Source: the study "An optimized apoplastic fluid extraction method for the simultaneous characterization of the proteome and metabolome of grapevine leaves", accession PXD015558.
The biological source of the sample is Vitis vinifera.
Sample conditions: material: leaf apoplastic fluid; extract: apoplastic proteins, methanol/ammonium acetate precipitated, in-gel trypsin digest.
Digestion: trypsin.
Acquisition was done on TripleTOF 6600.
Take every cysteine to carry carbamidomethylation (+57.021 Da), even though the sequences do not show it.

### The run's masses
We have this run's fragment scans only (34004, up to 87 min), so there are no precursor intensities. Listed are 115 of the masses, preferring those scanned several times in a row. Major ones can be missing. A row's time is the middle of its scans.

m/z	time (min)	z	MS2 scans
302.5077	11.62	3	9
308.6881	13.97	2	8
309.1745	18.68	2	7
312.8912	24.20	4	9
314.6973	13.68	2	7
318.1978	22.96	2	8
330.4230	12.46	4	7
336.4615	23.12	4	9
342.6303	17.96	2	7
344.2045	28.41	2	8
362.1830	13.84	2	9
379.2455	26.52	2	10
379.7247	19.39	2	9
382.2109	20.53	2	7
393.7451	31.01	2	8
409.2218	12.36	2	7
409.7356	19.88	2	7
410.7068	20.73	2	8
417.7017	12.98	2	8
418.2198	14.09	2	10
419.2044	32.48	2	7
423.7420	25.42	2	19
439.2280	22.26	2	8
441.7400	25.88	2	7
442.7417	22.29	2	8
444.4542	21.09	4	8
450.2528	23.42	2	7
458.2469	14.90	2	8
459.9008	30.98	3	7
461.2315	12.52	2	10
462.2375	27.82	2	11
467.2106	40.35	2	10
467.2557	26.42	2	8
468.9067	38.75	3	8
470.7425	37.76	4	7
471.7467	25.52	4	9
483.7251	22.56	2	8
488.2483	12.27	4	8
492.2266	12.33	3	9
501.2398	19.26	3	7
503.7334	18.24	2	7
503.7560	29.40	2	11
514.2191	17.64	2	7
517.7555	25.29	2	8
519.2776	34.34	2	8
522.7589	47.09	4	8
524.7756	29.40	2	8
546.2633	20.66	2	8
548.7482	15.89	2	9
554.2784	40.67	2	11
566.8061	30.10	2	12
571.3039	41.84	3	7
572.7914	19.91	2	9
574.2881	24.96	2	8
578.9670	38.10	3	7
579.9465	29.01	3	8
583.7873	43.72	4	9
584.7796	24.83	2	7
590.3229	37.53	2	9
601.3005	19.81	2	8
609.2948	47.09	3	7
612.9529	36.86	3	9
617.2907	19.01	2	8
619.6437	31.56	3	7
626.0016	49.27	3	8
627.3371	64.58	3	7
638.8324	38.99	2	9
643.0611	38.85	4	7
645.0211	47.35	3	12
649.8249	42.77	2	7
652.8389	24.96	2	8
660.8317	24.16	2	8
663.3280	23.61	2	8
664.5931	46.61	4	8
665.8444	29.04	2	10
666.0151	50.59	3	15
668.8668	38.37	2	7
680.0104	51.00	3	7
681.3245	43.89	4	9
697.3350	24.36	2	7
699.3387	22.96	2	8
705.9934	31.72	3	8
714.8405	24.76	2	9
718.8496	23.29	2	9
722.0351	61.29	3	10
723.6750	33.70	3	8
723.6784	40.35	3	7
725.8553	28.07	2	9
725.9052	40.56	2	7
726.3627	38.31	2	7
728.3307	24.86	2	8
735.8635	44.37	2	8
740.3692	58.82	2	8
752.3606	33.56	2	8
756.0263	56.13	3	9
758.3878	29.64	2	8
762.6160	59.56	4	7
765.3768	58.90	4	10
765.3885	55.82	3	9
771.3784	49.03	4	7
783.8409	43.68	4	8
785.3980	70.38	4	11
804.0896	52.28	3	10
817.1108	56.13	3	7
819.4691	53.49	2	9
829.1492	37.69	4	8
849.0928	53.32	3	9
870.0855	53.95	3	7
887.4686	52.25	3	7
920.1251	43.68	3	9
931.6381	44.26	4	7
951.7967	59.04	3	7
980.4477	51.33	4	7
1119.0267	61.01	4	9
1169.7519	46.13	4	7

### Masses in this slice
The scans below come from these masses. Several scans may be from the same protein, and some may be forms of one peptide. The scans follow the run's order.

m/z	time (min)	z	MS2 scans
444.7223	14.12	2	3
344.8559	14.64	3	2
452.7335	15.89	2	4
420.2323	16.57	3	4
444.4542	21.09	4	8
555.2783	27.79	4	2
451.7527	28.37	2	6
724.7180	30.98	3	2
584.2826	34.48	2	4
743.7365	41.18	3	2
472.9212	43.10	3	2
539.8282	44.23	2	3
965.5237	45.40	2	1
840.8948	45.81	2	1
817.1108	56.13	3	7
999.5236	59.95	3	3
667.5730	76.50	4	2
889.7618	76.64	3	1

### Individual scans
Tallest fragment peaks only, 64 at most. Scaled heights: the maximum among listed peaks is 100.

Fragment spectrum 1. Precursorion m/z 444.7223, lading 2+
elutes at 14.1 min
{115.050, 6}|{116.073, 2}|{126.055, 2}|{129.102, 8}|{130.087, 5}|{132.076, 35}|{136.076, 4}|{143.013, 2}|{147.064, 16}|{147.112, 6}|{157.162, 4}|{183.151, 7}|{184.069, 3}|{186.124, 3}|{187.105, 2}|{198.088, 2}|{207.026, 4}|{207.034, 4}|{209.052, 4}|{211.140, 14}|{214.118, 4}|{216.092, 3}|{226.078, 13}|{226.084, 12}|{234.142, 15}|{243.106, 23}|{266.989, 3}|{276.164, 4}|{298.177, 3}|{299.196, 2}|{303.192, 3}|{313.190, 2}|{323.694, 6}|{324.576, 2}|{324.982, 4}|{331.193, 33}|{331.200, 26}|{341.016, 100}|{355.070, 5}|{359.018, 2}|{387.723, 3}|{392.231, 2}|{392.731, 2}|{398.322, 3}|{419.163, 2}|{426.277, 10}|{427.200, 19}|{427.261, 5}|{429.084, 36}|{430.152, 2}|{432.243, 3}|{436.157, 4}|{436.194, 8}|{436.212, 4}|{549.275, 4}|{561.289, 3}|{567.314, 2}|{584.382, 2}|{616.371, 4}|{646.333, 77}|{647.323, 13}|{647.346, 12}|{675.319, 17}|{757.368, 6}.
Fragment ions: y2 +TR = 276.164; y3 +C = 436.194; y4 +I = 549.275; y5 +P = 646.333; b2 +NQ = 243.106; y3-NH3 = 419.163; b2-NH3 = 226.078; y5 M+1 = 647.346
Peptide call: NQPICTR 85%
From: PI-PLC X domain-containing protein (VitviT2T_011012, A0ABY9CAI9)

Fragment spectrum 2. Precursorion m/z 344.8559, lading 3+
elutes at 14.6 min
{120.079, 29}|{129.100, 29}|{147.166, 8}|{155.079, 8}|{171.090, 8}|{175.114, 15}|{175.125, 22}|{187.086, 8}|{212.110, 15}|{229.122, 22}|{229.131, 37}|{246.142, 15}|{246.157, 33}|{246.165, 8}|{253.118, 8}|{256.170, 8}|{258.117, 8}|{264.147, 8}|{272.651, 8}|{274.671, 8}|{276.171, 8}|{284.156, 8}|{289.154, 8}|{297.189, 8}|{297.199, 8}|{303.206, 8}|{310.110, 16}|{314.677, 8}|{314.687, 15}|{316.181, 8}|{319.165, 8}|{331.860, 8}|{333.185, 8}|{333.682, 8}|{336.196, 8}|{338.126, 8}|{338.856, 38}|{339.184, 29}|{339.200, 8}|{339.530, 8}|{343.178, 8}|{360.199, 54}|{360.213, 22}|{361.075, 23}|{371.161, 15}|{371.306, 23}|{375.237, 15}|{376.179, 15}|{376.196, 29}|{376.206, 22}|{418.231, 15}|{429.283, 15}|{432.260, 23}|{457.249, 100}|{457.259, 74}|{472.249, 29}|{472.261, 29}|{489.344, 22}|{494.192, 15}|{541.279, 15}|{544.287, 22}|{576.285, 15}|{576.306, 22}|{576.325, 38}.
Fragment ions: y1 +R = 175.114; y2 +A = 246.157; y3 +N = 360.199; y4 +P = 457.249; y4++ = 229.131; y5 +S = 544.287; y5++ = 272.651; b2 +KF = 276.171; b3 +V = 375.237; b5 +NS = 576.306; y3-NH3 = 343.178; b4-NH3 = 472.261; prec-H2O+++ = 338.856; prec-NH3+++ = 339.184; Imm-F = 120.079
Peptide call: KFVNSPNAR 90%
From: Bifunctional inhibitor/plant lipid transfer protein/seed storage helical domain-containing protein (VitviT2T_025838, A0ABY9DM38)

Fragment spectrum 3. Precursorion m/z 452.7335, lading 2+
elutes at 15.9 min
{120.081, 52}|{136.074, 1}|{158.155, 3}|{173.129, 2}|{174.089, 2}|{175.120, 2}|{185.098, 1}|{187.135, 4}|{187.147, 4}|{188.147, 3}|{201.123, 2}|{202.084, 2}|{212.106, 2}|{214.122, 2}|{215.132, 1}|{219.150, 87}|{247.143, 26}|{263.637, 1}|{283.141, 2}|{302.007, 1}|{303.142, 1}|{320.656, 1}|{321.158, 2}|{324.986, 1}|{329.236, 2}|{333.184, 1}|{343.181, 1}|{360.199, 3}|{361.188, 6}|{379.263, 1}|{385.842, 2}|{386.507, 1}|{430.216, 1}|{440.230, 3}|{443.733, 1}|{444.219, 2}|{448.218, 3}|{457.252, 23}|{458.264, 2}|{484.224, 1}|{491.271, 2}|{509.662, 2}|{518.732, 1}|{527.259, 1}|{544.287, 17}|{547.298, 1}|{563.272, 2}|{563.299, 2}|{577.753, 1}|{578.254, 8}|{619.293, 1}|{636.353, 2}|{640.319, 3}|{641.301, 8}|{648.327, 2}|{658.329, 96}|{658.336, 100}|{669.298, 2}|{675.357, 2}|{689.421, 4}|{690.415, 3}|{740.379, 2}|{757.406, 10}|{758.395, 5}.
Compared with scan 2, the neutral mass is about 128.09 Da lighter. Recurring here: that scan's y1, y3, y4 and y5. Moved by the same mass: scan 2's b3 to 247.143 (b2 here), b5 to 448.218 (b4 here).
Fragment ions: y1 +R = 175.120; y3 +NA = 360.199; y4 +P = 457.252; y5 +S = 544.287; y6 +N = 658.329; y7 +V = 757.406; b2 +FV = 247.143; b3 +N = 361.188; b4 +S = 448.218; y4-NH3 = 440.230; y5-H2O++ = 263.637; y6-H2O = 640.319; y6-NH3++ = 321.158; y7-NH3 = 740.379; b3-H2O = 343.181; b4-H2O = 430.216; b5-H2O = 527.259; b6-H2O = 641.301; a2 = 219.150; prec-H2O++ = 443.733; prec-NH3++ = 444.219; int. NS-CO = 174.089; int. NS = 202.084; int. PN = 212.106; int. VN = 214.122; int. PNA = 283.141; Imm-F = 120.081
Peptide call: FVNSPNAR 98%
From: Bifunctional inhibitor/plant lipid transfer protein/seed storage helical domain-containing protein (VitviT2T_025838, A0ABY9DM38)

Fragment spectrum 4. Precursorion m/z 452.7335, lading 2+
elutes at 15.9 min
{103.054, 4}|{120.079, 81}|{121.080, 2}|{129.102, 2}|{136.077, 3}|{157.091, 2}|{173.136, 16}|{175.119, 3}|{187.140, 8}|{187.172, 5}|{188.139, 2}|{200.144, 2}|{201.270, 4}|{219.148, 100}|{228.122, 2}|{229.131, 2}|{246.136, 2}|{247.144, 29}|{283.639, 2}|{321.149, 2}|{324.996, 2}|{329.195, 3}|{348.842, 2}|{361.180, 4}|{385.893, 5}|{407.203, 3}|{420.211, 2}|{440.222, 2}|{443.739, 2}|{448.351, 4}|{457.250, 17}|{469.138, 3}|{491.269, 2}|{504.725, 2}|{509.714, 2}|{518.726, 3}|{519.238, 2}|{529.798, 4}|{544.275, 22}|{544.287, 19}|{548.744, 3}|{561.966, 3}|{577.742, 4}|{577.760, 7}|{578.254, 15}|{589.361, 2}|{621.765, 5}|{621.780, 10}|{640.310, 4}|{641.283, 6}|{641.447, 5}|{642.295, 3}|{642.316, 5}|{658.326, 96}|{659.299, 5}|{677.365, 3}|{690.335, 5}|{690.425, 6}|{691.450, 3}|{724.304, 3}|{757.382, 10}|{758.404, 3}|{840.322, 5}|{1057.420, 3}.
The same precursor as scan 3 and at about the same time. Shared peaks include scan 3's b2, b3, y1, y4, y5 and y6.
Fragment ions: y1 +R = 175.119; y4 +PNA = 457.250; y4++ = 229.131; y5 +S = 544.287; y6 +N = 658.326; y7 +V = 757.382; b2 +FV = 247.144; b3 +N = 361.180; b6 +SPN = 659.299; y4-NH3 = 440.222; y6-H2O = 640.310; y6-NH3++ = 321.149; b6-H2O = 641.283; b6-NH3 = 642.295; a2 = 219.148; prec-H2O++ = 443.739; Imm-F = 120.079; Imm-F M+1 = 121.080
Peptide call: FVNSPNAR 99%
From: Bifunctional inhibitor/plant lipid transfer protein/seed storage helical domain-containing protein (VitviT2T_025838, A0ABY9DM38)

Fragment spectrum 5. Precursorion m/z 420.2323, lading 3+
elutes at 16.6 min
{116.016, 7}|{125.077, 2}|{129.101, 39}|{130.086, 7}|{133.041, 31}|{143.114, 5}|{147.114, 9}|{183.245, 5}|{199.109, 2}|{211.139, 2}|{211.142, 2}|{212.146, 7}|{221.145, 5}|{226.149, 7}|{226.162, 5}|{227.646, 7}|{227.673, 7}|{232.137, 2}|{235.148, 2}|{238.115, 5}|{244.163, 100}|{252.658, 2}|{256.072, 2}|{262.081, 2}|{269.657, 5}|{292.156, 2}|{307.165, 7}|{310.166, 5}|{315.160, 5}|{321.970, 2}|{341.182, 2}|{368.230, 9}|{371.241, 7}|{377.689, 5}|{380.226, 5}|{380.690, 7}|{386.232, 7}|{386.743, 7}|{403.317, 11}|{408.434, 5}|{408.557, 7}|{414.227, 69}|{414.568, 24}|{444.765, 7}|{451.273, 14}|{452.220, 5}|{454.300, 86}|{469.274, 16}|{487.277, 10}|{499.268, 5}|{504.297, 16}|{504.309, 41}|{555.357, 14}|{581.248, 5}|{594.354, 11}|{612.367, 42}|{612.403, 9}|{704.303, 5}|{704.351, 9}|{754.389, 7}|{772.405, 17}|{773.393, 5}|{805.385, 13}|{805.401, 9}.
Fragment ions: y1 +K = 147.114; y2 +P = 244.163; y4 +PI = 454.300; y4++ = 227.646; y5 +T = 555.357; y6 +G = 612.367; y7 +C = 772.405; b4 = 386.232; b5 +T = 487.277; b7 +CG = 704.351; b8 +T = 805.385; y1-H2O = 129.101; y1-NH3 = 130.086; y2-H2O = 226.149; y5-NH3++ = 269.657; y6-H2O = 594.354; y7-H2O = 754.389; y7-H2O++ = 377.689; b2-NH3 = 211.142; b4-H2O = 368.230; b5-H2O = 469.274; b5-H2O++ = 235.148; b6-H2O++ = 315.160; b10-H2O++ = 499.268; prec-H2O+++ = 414.227; prec-NH3+++ = 414.568; int. TP = 199.109; int. TC = 262.081; Imm-C(cam) = 133.041
Peptide call: KVASTCGTPIPK 99%
From: Bifunctional inhibitor/plant lipid transfer protein/seed storage helical domain-containing protein (VitviT2T_025838, A0ABY9DM38)

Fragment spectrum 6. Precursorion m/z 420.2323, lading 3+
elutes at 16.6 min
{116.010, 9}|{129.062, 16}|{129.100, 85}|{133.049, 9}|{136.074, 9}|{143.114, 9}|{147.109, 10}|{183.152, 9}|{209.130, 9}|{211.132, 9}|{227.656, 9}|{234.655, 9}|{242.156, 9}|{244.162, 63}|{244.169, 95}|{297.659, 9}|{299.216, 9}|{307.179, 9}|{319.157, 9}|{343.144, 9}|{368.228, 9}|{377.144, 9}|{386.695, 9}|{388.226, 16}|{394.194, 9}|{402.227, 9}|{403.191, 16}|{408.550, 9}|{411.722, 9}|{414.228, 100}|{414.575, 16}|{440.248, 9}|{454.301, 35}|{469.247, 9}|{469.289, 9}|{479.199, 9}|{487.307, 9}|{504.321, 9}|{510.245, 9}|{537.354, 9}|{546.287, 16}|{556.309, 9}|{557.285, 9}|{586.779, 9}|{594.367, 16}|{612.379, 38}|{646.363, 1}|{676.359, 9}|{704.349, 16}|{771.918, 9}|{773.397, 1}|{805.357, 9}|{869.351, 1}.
The same precursor as scan 5 and at about the same time. Recurring here: scan 5's b7, y1, y2, y4 and y6.
Fragment ions: y1 +K = 147.109; y2 +P = 244.169; y4 +PI = 454.301; y4++ = 227.656; y6 +GT = 612.379; y7++ +C = 386.695; b3 +KVA = 299.216; b7 = 704.349; b8 +T = 805.357; b8++ = 403.191; y1-H2O = 129.100; y5-H2O = 537.354; y6-H2O = 594.367; y11-NH3++ = 557.285; b4-H2O = 368.228; b5-H2O = 469.289; b8-H2O++ = 394.194; prec-H2O+++ = 414.228
Peptide call: KVASTCGTPIPK 99%
From: Bifunctional inhibitor/plant lipid transfer protein/seed storage helical domain-containing protein (VitviT2T_025838, A0ABY9DM38)

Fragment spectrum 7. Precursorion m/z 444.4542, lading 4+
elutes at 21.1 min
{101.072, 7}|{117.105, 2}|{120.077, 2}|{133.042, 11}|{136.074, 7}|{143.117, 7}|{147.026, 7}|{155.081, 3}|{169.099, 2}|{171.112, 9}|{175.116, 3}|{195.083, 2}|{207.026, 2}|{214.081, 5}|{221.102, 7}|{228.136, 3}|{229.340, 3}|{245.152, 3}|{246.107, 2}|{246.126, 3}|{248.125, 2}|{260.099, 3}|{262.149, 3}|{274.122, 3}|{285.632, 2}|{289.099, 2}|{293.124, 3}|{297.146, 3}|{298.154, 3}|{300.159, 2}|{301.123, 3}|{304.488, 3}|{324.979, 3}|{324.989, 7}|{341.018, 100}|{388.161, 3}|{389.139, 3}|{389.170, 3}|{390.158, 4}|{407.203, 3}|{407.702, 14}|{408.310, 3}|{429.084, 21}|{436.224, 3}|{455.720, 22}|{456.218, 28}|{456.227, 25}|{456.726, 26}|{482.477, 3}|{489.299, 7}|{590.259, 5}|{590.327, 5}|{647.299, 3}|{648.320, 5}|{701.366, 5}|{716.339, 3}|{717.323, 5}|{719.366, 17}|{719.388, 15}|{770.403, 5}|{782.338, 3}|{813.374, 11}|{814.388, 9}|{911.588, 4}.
Fragment ions: none made
Peptide call: no reliable match

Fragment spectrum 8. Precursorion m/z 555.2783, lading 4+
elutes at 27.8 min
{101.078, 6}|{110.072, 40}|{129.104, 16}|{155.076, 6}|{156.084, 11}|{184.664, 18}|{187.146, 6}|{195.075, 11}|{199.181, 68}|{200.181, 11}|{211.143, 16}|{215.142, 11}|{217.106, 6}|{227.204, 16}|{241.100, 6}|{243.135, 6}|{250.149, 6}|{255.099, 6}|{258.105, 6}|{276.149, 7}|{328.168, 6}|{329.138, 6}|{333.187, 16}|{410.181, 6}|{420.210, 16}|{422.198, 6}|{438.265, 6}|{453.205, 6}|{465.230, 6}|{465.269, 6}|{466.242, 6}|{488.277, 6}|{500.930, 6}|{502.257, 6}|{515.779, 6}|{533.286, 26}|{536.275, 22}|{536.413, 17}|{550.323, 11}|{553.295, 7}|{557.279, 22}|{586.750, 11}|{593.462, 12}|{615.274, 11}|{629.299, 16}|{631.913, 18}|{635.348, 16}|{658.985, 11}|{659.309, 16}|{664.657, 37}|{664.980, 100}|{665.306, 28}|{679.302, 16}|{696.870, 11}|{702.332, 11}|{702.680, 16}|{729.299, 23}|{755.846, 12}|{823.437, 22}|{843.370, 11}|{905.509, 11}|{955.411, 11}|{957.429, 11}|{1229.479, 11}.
Fragment ions: y3 +GTR = 333.187; y4 +S = 420.210; y5 +H = 557.279; y8 +GND = 843.370; y8++ = 422.198; y9 +N = 957.429; y11++ +SQ = 586.750; y12 +G = 1229.479; y12++ = 615.274; y13++ +Q = 679.302; y13+++ = 453.205; y19+++ = 664.657; y20+++ +I = 702.332; b18+++ = 629.299; y15-NH3++ = 755.846; a2 = 199.181; Imm-H = 110.072; a2 M+1 = 200.181
Peptide call: IIVDLHAVQGSQNGNDHSGTR 99%
From: Uncharacterized protein (VIT_00s0357g00080, D7TRB2)

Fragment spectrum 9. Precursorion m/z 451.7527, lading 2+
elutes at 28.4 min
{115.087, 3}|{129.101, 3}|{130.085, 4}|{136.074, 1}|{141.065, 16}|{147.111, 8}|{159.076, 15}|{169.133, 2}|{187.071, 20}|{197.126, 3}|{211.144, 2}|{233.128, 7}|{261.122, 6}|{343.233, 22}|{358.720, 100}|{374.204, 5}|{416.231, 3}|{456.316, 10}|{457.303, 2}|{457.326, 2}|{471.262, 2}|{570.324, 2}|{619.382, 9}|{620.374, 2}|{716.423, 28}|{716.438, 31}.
Fragment ions: y1 +K = 147.111; y3 +PV = 343.233; y4 +L = 456.316; y5 +Y = 619.382; y6 +P = 716.438; y6++ = 358.720; y7++ +D = 416.231; b2 +AD = 187.071; y1-H2O = 129.101; y1-NH3 = 130.085; a2 = 159.076; int. PV-CO = 169.133; int. PV = 197.126; int. LP = 211.144; int. PY-CO = 233.128; int. PY = 261.122; int. PYL = 374.204; int. PYLP = 471.262; int. PYLPV = 570.324; Imm-Y = 136.074; y4 M+1 = 457.326
Peptide call: ADPYLPVK 99%
From: Uncharacterized protein (VIT_00s0357g00080, D7TRB2)

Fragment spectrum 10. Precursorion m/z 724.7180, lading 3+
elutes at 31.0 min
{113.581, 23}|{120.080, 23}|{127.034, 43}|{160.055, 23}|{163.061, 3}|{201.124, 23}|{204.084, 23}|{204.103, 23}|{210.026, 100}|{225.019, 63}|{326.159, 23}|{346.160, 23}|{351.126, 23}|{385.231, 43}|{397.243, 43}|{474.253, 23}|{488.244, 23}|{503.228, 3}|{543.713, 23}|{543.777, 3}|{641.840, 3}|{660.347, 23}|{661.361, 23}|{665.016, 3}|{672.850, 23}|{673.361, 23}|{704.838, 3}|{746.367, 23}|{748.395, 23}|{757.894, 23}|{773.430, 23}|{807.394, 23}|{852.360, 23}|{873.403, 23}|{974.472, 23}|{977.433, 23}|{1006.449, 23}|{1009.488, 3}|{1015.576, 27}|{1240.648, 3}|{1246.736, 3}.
Fragment ions: none made
Peptide call: unknown

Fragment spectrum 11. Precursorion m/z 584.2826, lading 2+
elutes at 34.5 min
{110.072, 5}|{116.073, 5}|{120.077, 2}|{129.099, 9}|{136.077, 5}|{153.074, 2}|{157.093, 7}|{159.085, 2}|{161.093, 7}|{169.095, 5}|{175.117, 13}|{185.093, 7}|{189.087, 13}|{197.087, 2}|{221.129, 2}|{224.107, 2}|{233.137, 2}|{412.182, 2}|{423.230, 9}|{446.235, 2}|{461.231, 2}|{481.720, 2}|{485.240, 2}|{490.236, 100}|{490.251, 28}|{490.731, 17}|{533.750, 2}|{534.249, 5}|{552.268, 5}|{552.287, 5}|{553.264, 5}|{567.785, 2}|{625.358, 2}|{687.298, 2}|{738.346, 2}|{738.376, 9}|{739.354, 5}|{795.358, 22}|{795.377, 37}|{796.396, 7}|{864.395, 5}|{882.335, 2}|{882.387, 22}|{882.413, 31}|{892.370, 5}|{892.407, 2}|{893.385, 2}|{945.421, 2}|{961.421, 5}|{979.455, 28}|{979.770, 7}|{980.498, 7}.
Fragment ions: y1 +R = 175.117; y3 +TF = 423.230; y4 +E = 552.287; y5 +W = 738.346; y6 +G = 795.377; y7 +S = 882.413; y8 +P = 979.455; y8++ = 490.236; y9++ +S = 533.750; b2 +TS = 189.087; y4-H2O = 534.249; y7-H2O = 864.395; y8-H2O = 961.421; y8-NH3++ = 481.720; b5-H2O = 412.182; a2 = 161.093; int. SP-CO = 157.093; int. SP = 185.093; y8++ M+1 = 490.731
Peptide call: TSPSGWETFR 90%
From: Uncharacterized protein (VIT_00s0357g00080, D7TRB2)

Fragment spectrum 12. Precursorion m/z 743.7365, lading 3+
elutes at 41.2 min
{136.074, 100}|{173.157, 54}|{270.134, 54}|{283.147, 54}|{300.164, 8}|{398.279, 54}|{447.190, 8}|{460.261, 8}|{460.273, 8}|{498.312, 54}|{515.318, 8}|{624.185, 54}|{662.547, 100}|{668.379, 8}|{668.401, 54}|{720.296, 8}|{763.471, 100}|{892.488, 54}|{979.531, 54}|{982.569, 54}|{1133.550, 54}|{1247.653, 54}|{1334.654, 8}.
Fragment ions: y4 = 515.318; y6 +TF = 763.471; y7 +E = 892.488; y8 +S = 979.531; y11 +PGN = 1247.653; y12 +S = 1334.654; b3 +GNK = 300.164; b5 +VV = 498.312; b7 +AV = 668.401; b10 +LNS = 982.569; y10-NH3 = 1133.550; b3-NH3 = 283.147; int. KVVA = 398.279
Peptide call: GNKVVAVLNSPGNSETFQIVR 90%
From: Uncharacterized protein (VIT_00s0357g00080, D7TRB2)

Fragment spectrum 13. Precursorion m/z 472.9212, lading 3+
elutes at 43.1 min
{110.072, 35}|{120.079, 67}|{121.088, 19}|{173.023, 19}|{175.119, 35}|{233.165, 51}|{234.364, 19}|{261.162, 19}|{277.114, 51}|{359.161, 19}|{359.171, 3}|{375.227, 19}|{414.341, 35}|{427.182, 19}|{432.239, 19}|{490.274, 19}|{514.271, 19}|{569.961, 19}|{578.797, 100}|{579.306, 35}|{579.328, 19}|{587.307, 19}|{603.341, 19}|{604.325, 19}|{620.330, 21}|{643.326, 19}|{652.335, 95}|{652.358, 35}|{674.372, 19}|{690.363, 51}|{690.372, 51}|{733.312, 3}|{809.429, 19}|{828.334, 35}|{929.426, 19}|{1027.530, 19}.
Fragment ions: y1 +R = 175.119; y3 +LS = 375.227; y4 +D = 490.274; y5 +L = 603.341; y6 +S = 690.372; y9 +SLH = 1027.530; y9++ = 514.271; y10++ +E = 578.797; y11++ +F = 652.335; b2 +LF = 261.162; y7-H2O = 809.429; y11-H2O++ = 643.326; a2 = 233.165; int. FE = 277.114; Imm-H = 110.072; Imm-F = 120.079; y10++ M+1 = 579.306
Peptide call: LFESLHSLDLSR 99%
From: Protein kinase domain-containing protein (VitviT2T_007274, A0ABY9BYN7)

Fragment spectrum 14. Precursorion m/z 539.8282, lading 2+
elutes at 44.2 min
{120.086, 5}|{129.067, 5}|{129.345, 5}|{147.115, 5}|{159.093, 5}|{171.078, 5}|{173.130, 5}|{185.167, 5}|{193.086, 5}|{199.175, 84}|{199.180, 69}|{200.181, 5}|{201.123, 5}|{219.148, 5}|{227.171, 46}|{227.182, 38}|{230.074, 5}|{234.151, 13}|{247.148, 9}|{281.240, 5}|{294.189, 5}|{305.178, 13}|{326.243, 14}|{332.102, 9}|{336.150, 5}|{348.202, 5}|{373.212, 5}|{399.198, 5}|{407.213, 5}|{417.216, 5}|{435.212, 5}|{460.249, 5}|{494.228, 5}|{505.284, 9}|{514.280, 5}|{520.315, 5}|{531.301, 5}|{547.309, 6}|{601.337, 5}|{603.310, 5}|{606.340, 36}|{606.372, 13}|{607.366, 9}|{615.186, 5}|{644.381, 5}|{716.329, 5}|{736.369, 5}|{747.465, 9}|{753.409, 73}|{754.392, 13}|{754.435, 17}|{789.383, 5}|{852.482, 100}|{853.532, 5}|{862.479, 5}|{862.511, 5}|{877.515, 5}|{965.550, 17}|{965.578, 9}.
Fragment ions: y1 +K = 147.115; y2 +S = 234.151; y3 +A = 305.178; y5 +SI = 505.284; y6 +T = 606.340; y7 +F = 753.409; y8 +V = 852.482; y9 +L = 965.578; b2 +LL = 227.171; b3 +V = 326.243; y7-NH3 = 736.369; a2 = 199.180; prec-NH3++ = 531.301; int. SI-CO = 173.130; int. SI = 201.123; int. FTS = 336.150; int. TSIA = 373.212; a2 M+1 = 200.181
Peptide call: LLVFTSIASK 99%
From: PI-PLC X domain-containing protein (VitviT2T_011012, A0ABY9CAI9)

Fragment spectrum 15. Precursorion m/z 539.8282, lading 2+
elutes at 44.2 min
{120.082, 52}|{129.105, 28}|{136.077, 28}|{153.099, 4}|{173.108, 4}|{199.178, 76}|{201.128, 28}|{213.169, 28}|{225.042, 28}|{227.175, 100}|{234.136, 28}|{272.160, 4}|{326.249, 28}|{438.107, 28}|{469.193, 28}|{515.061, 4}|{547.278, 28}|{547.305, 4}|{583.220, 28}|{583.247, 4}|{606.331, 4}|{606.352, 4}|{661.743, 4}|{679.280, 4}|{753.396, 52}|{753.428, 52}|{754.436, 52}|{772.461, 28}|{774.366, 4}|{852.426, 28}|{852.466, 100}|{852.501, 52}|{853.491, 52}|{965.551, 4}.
Same precursor as scan 14 and at about the same time. Recurring here: that scan's b2, b3, y6 and y8.
Fragment ions: y2 +SK = 234.136; y6 = 606.352; y7 +F = 753.428; y8 +V = 852.466; y9 +L = 965.551; b2 +LL = 227.175; b3 +V = 326.249; y1-H2O = 129.105; a2 = 199.178; int. SIA = 272.160; Imm-F = 120.082
Peptide call: LLVFTSIASK 99%
From: PI-PLC X domain-containing protein (VitviT2T_011012, A0ABY9CAI9)

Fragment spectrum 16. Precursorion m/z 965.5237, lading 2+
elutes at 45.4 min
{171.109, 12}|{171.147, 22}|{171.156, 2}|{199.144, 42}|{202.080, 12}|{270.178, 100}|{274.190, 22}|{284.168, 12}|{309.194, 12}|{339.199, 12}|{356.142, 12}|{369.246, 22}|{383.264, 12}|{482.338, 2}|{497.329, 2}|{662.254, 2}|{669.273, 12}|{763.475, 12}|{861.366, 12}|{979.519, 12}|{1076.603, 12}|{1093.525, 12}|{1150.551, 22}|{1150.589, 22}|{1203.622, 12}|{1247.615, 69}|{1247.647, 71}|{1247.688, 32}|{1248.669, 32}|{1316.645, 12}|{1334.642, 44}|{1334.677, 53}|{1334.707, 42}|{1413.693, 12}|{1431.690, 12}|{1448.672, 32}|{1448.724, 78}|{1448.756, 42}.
Compared with scan 12, this peptide measures about 299.15 Da lighter. Recurring here: that scan's y6, y8, y11 and y12. Moved by the same mass: scan 12's b7 to 369.246 (b4 here).
Fragment ions: y2 +VR = 274.190; y6 = 763.475; y8 +SE = 979.519; y10 +GN = 1150.589; y11 +P = 1247.647; y12 +S = 1334.677; y13 +N = 1448.724; b2 +VV = 199.144; b3 +A = 270.178; b4 +V = 369.246; b5 +L = 482.338; y4-H2O = 497.329; y12-H2O = 1316.645; y13-NH3 = 1431.690; a2 = 171.147; int. NS = 202.080; int. VAVL = 383.264; y11 M+1 = 1248.669
Peptide call: VVAVLNSPGNSETFQIVR 99%
From: Uncharacterized protein (VIT_00s0357g00080, D7TRB2)

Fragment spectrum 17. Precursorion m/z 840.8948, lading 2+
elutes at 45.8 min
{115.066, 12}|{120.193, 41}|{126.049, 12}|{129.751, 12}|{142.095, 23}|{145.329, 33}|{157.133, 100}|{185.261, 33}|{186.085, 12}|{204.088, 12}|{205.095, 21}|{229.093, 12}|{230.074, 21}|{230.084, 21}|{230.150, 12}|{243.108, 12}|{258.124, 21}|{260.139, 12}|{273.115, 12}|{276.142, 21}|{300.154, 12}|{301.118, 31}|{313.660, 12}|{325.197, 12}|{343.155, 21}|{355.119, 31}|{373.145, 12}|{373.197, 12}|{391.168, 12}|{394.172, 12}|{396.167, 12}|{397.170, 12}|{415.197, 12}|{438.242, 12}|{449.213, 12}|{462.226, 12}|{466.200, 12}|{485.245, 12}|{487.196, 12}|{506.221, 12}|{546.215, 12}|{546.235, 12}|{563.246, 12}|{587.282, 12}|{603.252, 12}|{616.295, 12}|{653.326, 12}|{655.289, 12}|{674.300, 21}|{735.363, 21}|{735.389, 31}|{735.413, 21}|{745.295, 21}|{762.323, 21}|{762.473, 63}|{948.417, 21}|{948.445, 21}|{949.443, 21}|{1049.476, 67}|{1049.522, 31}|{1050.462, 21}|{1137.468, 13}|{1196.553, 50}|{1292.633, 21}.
Fragment ions: y4 = 449.213; y5 +N = 563.246; y8 +WAQ = 948.445; y9 +T = 1049.476; y10 +F = 1196.553; b3 +ALD = 300.154; b5 +NA = 485.245; y2-H2O = 260.139; y5-NH3 = 546.235; y6-NH3 = 674.300; y8-NH3++ = 466.200; b4-NH3 = 397.170; a2 = 157.133; int. DNA = 301.118; int. LDN = 343.155; y8 M+1 = 949.443; y9 M+1 = 1050.462
Peptide call: ALDNAFTWAQNNGMK 90%
From: Uncharacterized protein (VIT_00s0357g00080, D7TRB2)

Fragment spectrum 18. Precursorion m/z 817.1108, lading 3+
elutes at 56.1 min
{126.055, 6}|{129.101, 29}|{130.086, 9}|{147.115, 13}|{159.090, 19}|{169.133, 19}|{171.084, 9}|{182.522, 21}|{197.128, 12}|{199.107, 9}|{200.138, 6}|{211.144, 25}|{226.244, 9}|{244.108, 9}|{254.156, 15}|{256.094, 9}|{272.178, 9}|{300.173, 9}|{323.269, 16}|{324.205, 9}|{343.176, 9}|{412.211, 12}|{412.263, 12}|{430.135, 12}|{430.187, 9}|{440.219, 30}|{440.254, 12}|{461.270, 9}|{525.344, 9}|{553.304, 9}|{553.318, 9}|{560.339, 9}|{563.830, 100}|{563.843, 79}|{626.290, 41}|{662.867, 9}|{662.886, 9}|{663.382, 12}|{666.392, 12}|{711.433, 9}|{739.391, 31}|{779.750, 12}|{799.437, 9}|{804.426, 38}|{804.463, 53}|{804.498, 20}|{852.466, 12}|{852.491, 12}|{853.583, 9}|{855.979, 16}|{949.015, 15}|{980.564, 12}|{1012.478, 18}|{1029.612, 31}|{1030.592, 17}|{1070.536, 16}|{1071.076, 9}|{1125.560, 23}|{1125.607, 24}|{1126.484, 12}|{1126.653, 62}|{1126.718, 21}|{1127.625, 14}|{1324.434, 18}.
Fragment ions: y1 +K = 147.115; y5 = 461.270; y6 +V = 560.339; y8 +PF = 804.463; y10 +PK = 1029.612; y11 +P = 1126.653; y11++ = 563.830; y13++ +PT = 662.886; y16++ +ASD = 799.437; y17++ +I = 855.979; y18++ +W = 949.015; y20++ +GW = 1070.536; b2 +IP = 211.144; b5 +VGW = 553.318; b6 +W = 739.391; b7 +I = 852.466; b10 +ASD = 1125.560; y1-H2O = 129.101; y1-NH3 = 130.086; int. VGW = 343.176; int. GWW = 430.187; int. PPKPFV = 666.392; Imm-W = 159.090; y13++ M+1 = 663.382
Peptide call: IPVGWWIASDPTPPKPFVGGSLK 99%
From: Uncharacterized protein (VIT_00s0357g00080, D7TRB2)

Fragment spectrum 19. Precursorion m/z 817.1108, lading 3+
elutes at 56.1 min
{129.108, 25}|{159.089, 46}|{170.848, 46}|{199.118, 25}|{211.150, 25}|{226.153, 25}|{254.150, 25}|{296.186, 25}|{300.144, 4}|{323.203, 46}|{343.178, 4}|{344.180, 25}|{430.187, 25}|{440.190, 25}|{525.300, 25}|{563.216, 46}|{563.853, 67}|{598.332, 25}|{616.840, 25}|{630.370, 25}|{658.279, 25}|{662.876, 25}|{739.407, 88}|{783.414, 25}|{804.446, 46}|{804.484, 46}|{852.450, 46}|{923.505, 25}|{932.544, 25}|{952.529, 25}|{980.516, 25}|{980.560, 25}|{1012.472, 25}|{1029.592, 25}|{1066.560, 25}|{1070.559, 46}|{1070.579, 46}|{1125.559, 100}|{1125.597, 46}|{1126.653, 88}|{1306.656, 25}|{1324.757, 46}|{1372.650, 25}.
Same precursor as scan 18 and at about the same time. Shared peaks include that scan's b6, b7, b10, y8, y10, y11, y13++ and y20++.
Fragment ions: y8 = 804.446; y9 +K = 932.544; y10 +P = 1029.592; y11 +P = 1126.653; y13 +PT = 1324.757; y13++ = 662.876; y20++ = 1070.559; b2 +IP = 211.150; b6 = 739.407; b7 +I = 852.450; b8 +A = 923.505; b10 +SD = 1125.559; int. PK = 226.153; int. PVG = 254.150; int. PPK = 323.203; int. VGW = 343.178; int. GWW = 430.187; Imm-W = 159.089
Peptide call: IPVGWWIASDPTPPKPFVGGSLK 90%
From: Uncharacterized protein (VIT_00s0357g00080, D7TRB2)

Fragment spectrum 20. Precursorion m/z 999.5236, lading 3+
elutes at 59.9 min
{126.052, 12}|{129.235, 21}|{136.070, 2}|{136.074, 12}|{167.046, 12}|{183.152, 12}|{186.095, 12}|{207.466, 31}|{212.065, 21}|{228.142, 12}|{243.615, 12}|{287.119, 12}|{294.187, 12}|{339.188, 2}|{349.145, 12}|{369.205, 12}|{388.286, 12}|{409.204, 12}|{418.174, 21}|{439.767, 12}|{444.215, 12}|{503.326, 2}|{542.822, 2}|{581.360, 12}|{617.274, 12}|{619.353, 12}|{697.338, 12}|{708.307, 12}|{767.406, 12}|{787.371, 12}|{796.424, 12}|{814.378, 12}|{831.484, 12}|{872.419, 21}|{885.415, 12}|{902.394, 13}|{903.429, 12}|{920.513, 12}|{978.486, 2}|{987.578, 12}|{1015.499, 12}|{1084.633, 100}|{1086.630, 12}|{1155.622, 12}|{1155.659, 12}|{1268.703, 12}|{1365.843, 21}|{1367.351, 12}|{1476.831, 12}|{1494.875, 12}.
Fragment ions: y3 +LKK = 388.286; y4 +D = 503.326; y7 +TLN = 831.484; y9 +GV = 987.578; y10 +P = 1084.633; y10++ = 542.822; y11 +A = 1155.659; y12 +L = 1268.703; y13 +P = 1365.843; y14 +E = 1494.875; b3 +YAN = 349.145; b10 = 1015.499; y14-H2O = 1476.831; y15-NH3++ = 796.424; b8-NH3 = 814.378; b9-NH3 = 885.415; int. PSLA = 369.205; Imm-Y = 136.074
Peptide call: YANNPSLAAIELMNEPLAPGVTLNDLKK 90%
From: Uncharacterized protein (VIT_00s0357g00080, D7TRB2)

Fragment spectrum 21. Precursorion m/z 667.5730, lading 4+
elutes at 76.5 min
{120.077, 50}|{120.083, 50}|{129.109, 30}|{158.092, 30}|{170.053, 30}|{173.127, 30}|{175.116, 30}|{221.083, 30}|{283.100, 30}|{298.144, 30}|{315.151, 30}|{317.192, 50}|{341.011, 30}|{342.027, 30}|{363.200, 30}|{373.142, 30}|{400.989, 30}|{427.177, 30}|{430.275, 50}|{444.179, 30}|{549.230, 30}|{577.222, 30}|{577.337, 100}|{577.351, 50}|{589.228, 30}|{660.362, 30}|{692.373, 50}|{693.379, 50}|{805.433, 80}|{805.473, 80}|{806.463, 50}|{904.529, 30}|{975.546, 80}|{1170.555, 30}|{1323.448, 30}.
Fragment ions: y1 +R = 175.116; y3 +AA = 317.192; y4 +L = 430.275; y5 +F = 577.351; y6 +D = 692.373; y7 +I = 805.473; y8 +V = 904.529; y9 +A = 975.546; b5 = 577.222; y1-NH3 = 158.092; a5 = 549.230; int. QEW = 444.179; Imm-F = 120.083; y7 M+1 = 806.463
Peptide call: DGFQEWGDSNIQDTVAVIDFLAAR 90%
From: Uncharacterized protein (VIT_00s0357g00080, D7TRB2)

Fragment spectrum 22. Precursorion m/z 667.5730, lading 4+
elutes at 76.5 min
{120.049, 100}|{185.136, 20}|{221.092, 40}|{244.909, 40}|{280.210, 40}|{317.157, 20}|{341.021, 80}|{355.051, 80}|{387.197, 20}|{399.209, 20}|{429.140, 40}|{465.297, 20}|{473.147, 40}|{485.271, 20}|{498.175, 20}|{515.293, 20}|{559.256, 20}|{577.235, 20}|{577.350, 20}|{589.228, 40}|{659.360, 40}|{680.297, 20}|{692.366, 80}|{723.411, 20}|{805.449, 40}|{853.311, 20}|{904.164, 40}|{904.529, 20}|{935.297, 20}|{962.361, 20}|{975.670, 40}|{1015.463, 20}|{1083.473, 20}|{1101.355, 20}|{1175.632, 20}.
Same precursor as scan 21 and at about the same time. The peaks in common include that scan's b5, y5, y6 and y8.
Fragment ions: y5 = 577.350; y6 +D = 692.366; y7 +I = 805.449; y8 +V = 904.529; y11 +TVA = 1175.632; b5 = 577.235
Peptide call: DGFQEWGDSNIQDTVAVIDFLAAR 90%
From: Uncharacterized protein (VIT_00s0357g00080, D7TRB2)

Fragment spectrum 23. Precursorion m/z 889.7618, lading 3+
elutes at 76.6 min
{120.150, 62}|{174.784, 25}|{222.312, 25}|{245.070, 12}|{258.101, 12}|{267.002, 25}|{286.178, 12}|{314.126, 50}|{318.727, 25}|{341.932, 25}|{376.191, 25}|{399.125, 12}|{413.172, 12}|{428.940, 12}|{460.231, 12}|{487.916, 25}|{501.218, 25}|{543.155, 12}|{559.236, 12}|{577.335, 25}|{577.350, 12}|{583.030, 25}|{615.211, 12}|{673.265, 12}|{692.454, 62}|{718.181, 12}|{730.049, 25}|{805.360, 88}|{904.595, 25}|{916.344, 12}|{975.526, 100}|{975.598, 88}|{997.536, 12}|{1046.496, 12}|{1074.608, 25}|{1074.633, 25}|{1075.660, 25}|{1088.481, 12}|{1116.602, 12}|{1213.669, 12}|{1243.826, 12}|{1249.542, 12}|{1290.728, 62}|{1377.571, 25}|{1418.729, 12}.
Fragment ions: y5 = 577.350; y9 = 975.526; y10 +V = 1074.633; y12 +DT = 1290.728; y13 +Q = 1418.729; b11 = 1249.542; b12 +Q = 1377.571; b5-H2O = 559.236; int. IDF = 376.191; int. QEWG = 501.218
Peptide call: DGFQEWGDSNIQDTVAVIDFLAAR 60%
From: Uncharacterized protein (VIT_00s0357g00080, D7TRB2), if the peptide is right

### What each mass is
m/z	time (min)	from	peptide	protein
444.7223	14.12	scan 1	NQPICTR	PI-PLC X domain-containing protein (A0ABY9CAI9)
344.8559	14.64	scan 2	KFVNSPNAR	Bifunctional inhibitor/plant lipid transfer protein/seed storage helical domain-containing protein (A0ABY9DM38)
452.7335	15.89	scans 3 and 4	FVNSPNAR	Bifunctional inhibitor/plant lipid transfer protein/seed storage helical domain-containing protein (A0ABY9DM38)
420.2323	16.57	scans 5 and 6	KVASTCGTPIPK	Bifunctional inhibitor/plant lipid transfer protein/seed storage helical domain-containing protein (A0ABY9DM38)
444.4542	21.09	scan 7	unknown	-
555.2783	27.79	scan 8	IIVDLHAVQGSQNGNDHSGTR	Uncharacterized protein (D7TRB2)
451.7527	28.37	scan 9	ADPYLPVK	Uncharacterized protein (D7TRB2)
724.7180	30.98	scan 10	unknown	-
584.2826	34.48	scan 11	TSPSGWETFR	Uncharacterized protein (D7TRB2)
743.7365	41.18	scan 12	GNKVVAVLNSPGNSETFQIVR	Uncharacterized protein (D7TRB2)
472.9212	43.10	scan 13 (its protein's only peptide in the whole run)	LFESLHSLDLSR	Protein kinase domain-containing protein (A0ABY9BYN7) (rests on one peptide)
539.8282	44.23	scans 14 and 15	LLVFTSIASK	PI-PLC X domain-containing protein (A0ABY9CAI9)
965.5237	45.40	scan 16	VVAVLNSPGNSETFQIVR	Uncharacterized protein (D7TRB2)
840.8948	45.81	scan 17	ALDNAFTWAQNNGMK	Uncharacterized protein (D7TRB2)
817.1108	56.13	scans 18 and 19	IPVGWWIASDPTPPKPFVGGSLK	Uncharacterized protein (D7TRB2)
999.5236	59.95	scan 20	YANNPSLAAIELMNEPLAPGVTLNDLKK	Uncharacterized protein (D7TRB2)
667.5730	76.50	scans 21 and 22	DGFQEWGDSNIQDTVAVIDFLAAR	Uncharacterized protein (D7TRB2)
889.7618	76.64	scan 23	DGFQEWGDSNIQDTVAVIDFLAAR (uncertain)	Uncharacterized protein (D7TRB2), if the peptide is right

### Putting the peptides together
- Scans 1, 14 and 15: 2 peptides of PI-PLC X domain-containing protein (VitviT2T_011012, A0ABY9CAI9). These scans cover residues 70-76 and 239-248 of its 428 residues.
- Scans 2, 3, 4, 5 and 6: 3 peptides of Bifunctional inhibitor/plant lipid transfer protein/seed storage helical domain-containing protein (VitviT2T_025838, A0ABY9DM38). These scans cover residues 71-91 of its 92 residues.
- Scans 8, 9, 11, 12, 16, 17, 18, 19, 20, 21 and 22: 9 peptides of Uncharacterized protein (VIT_00s0357g00080, D7TRB2). These scans cover residues 29-36, 95-104, 131-151 and 246-356 of its 486 residues. Scan 23 may belong here too.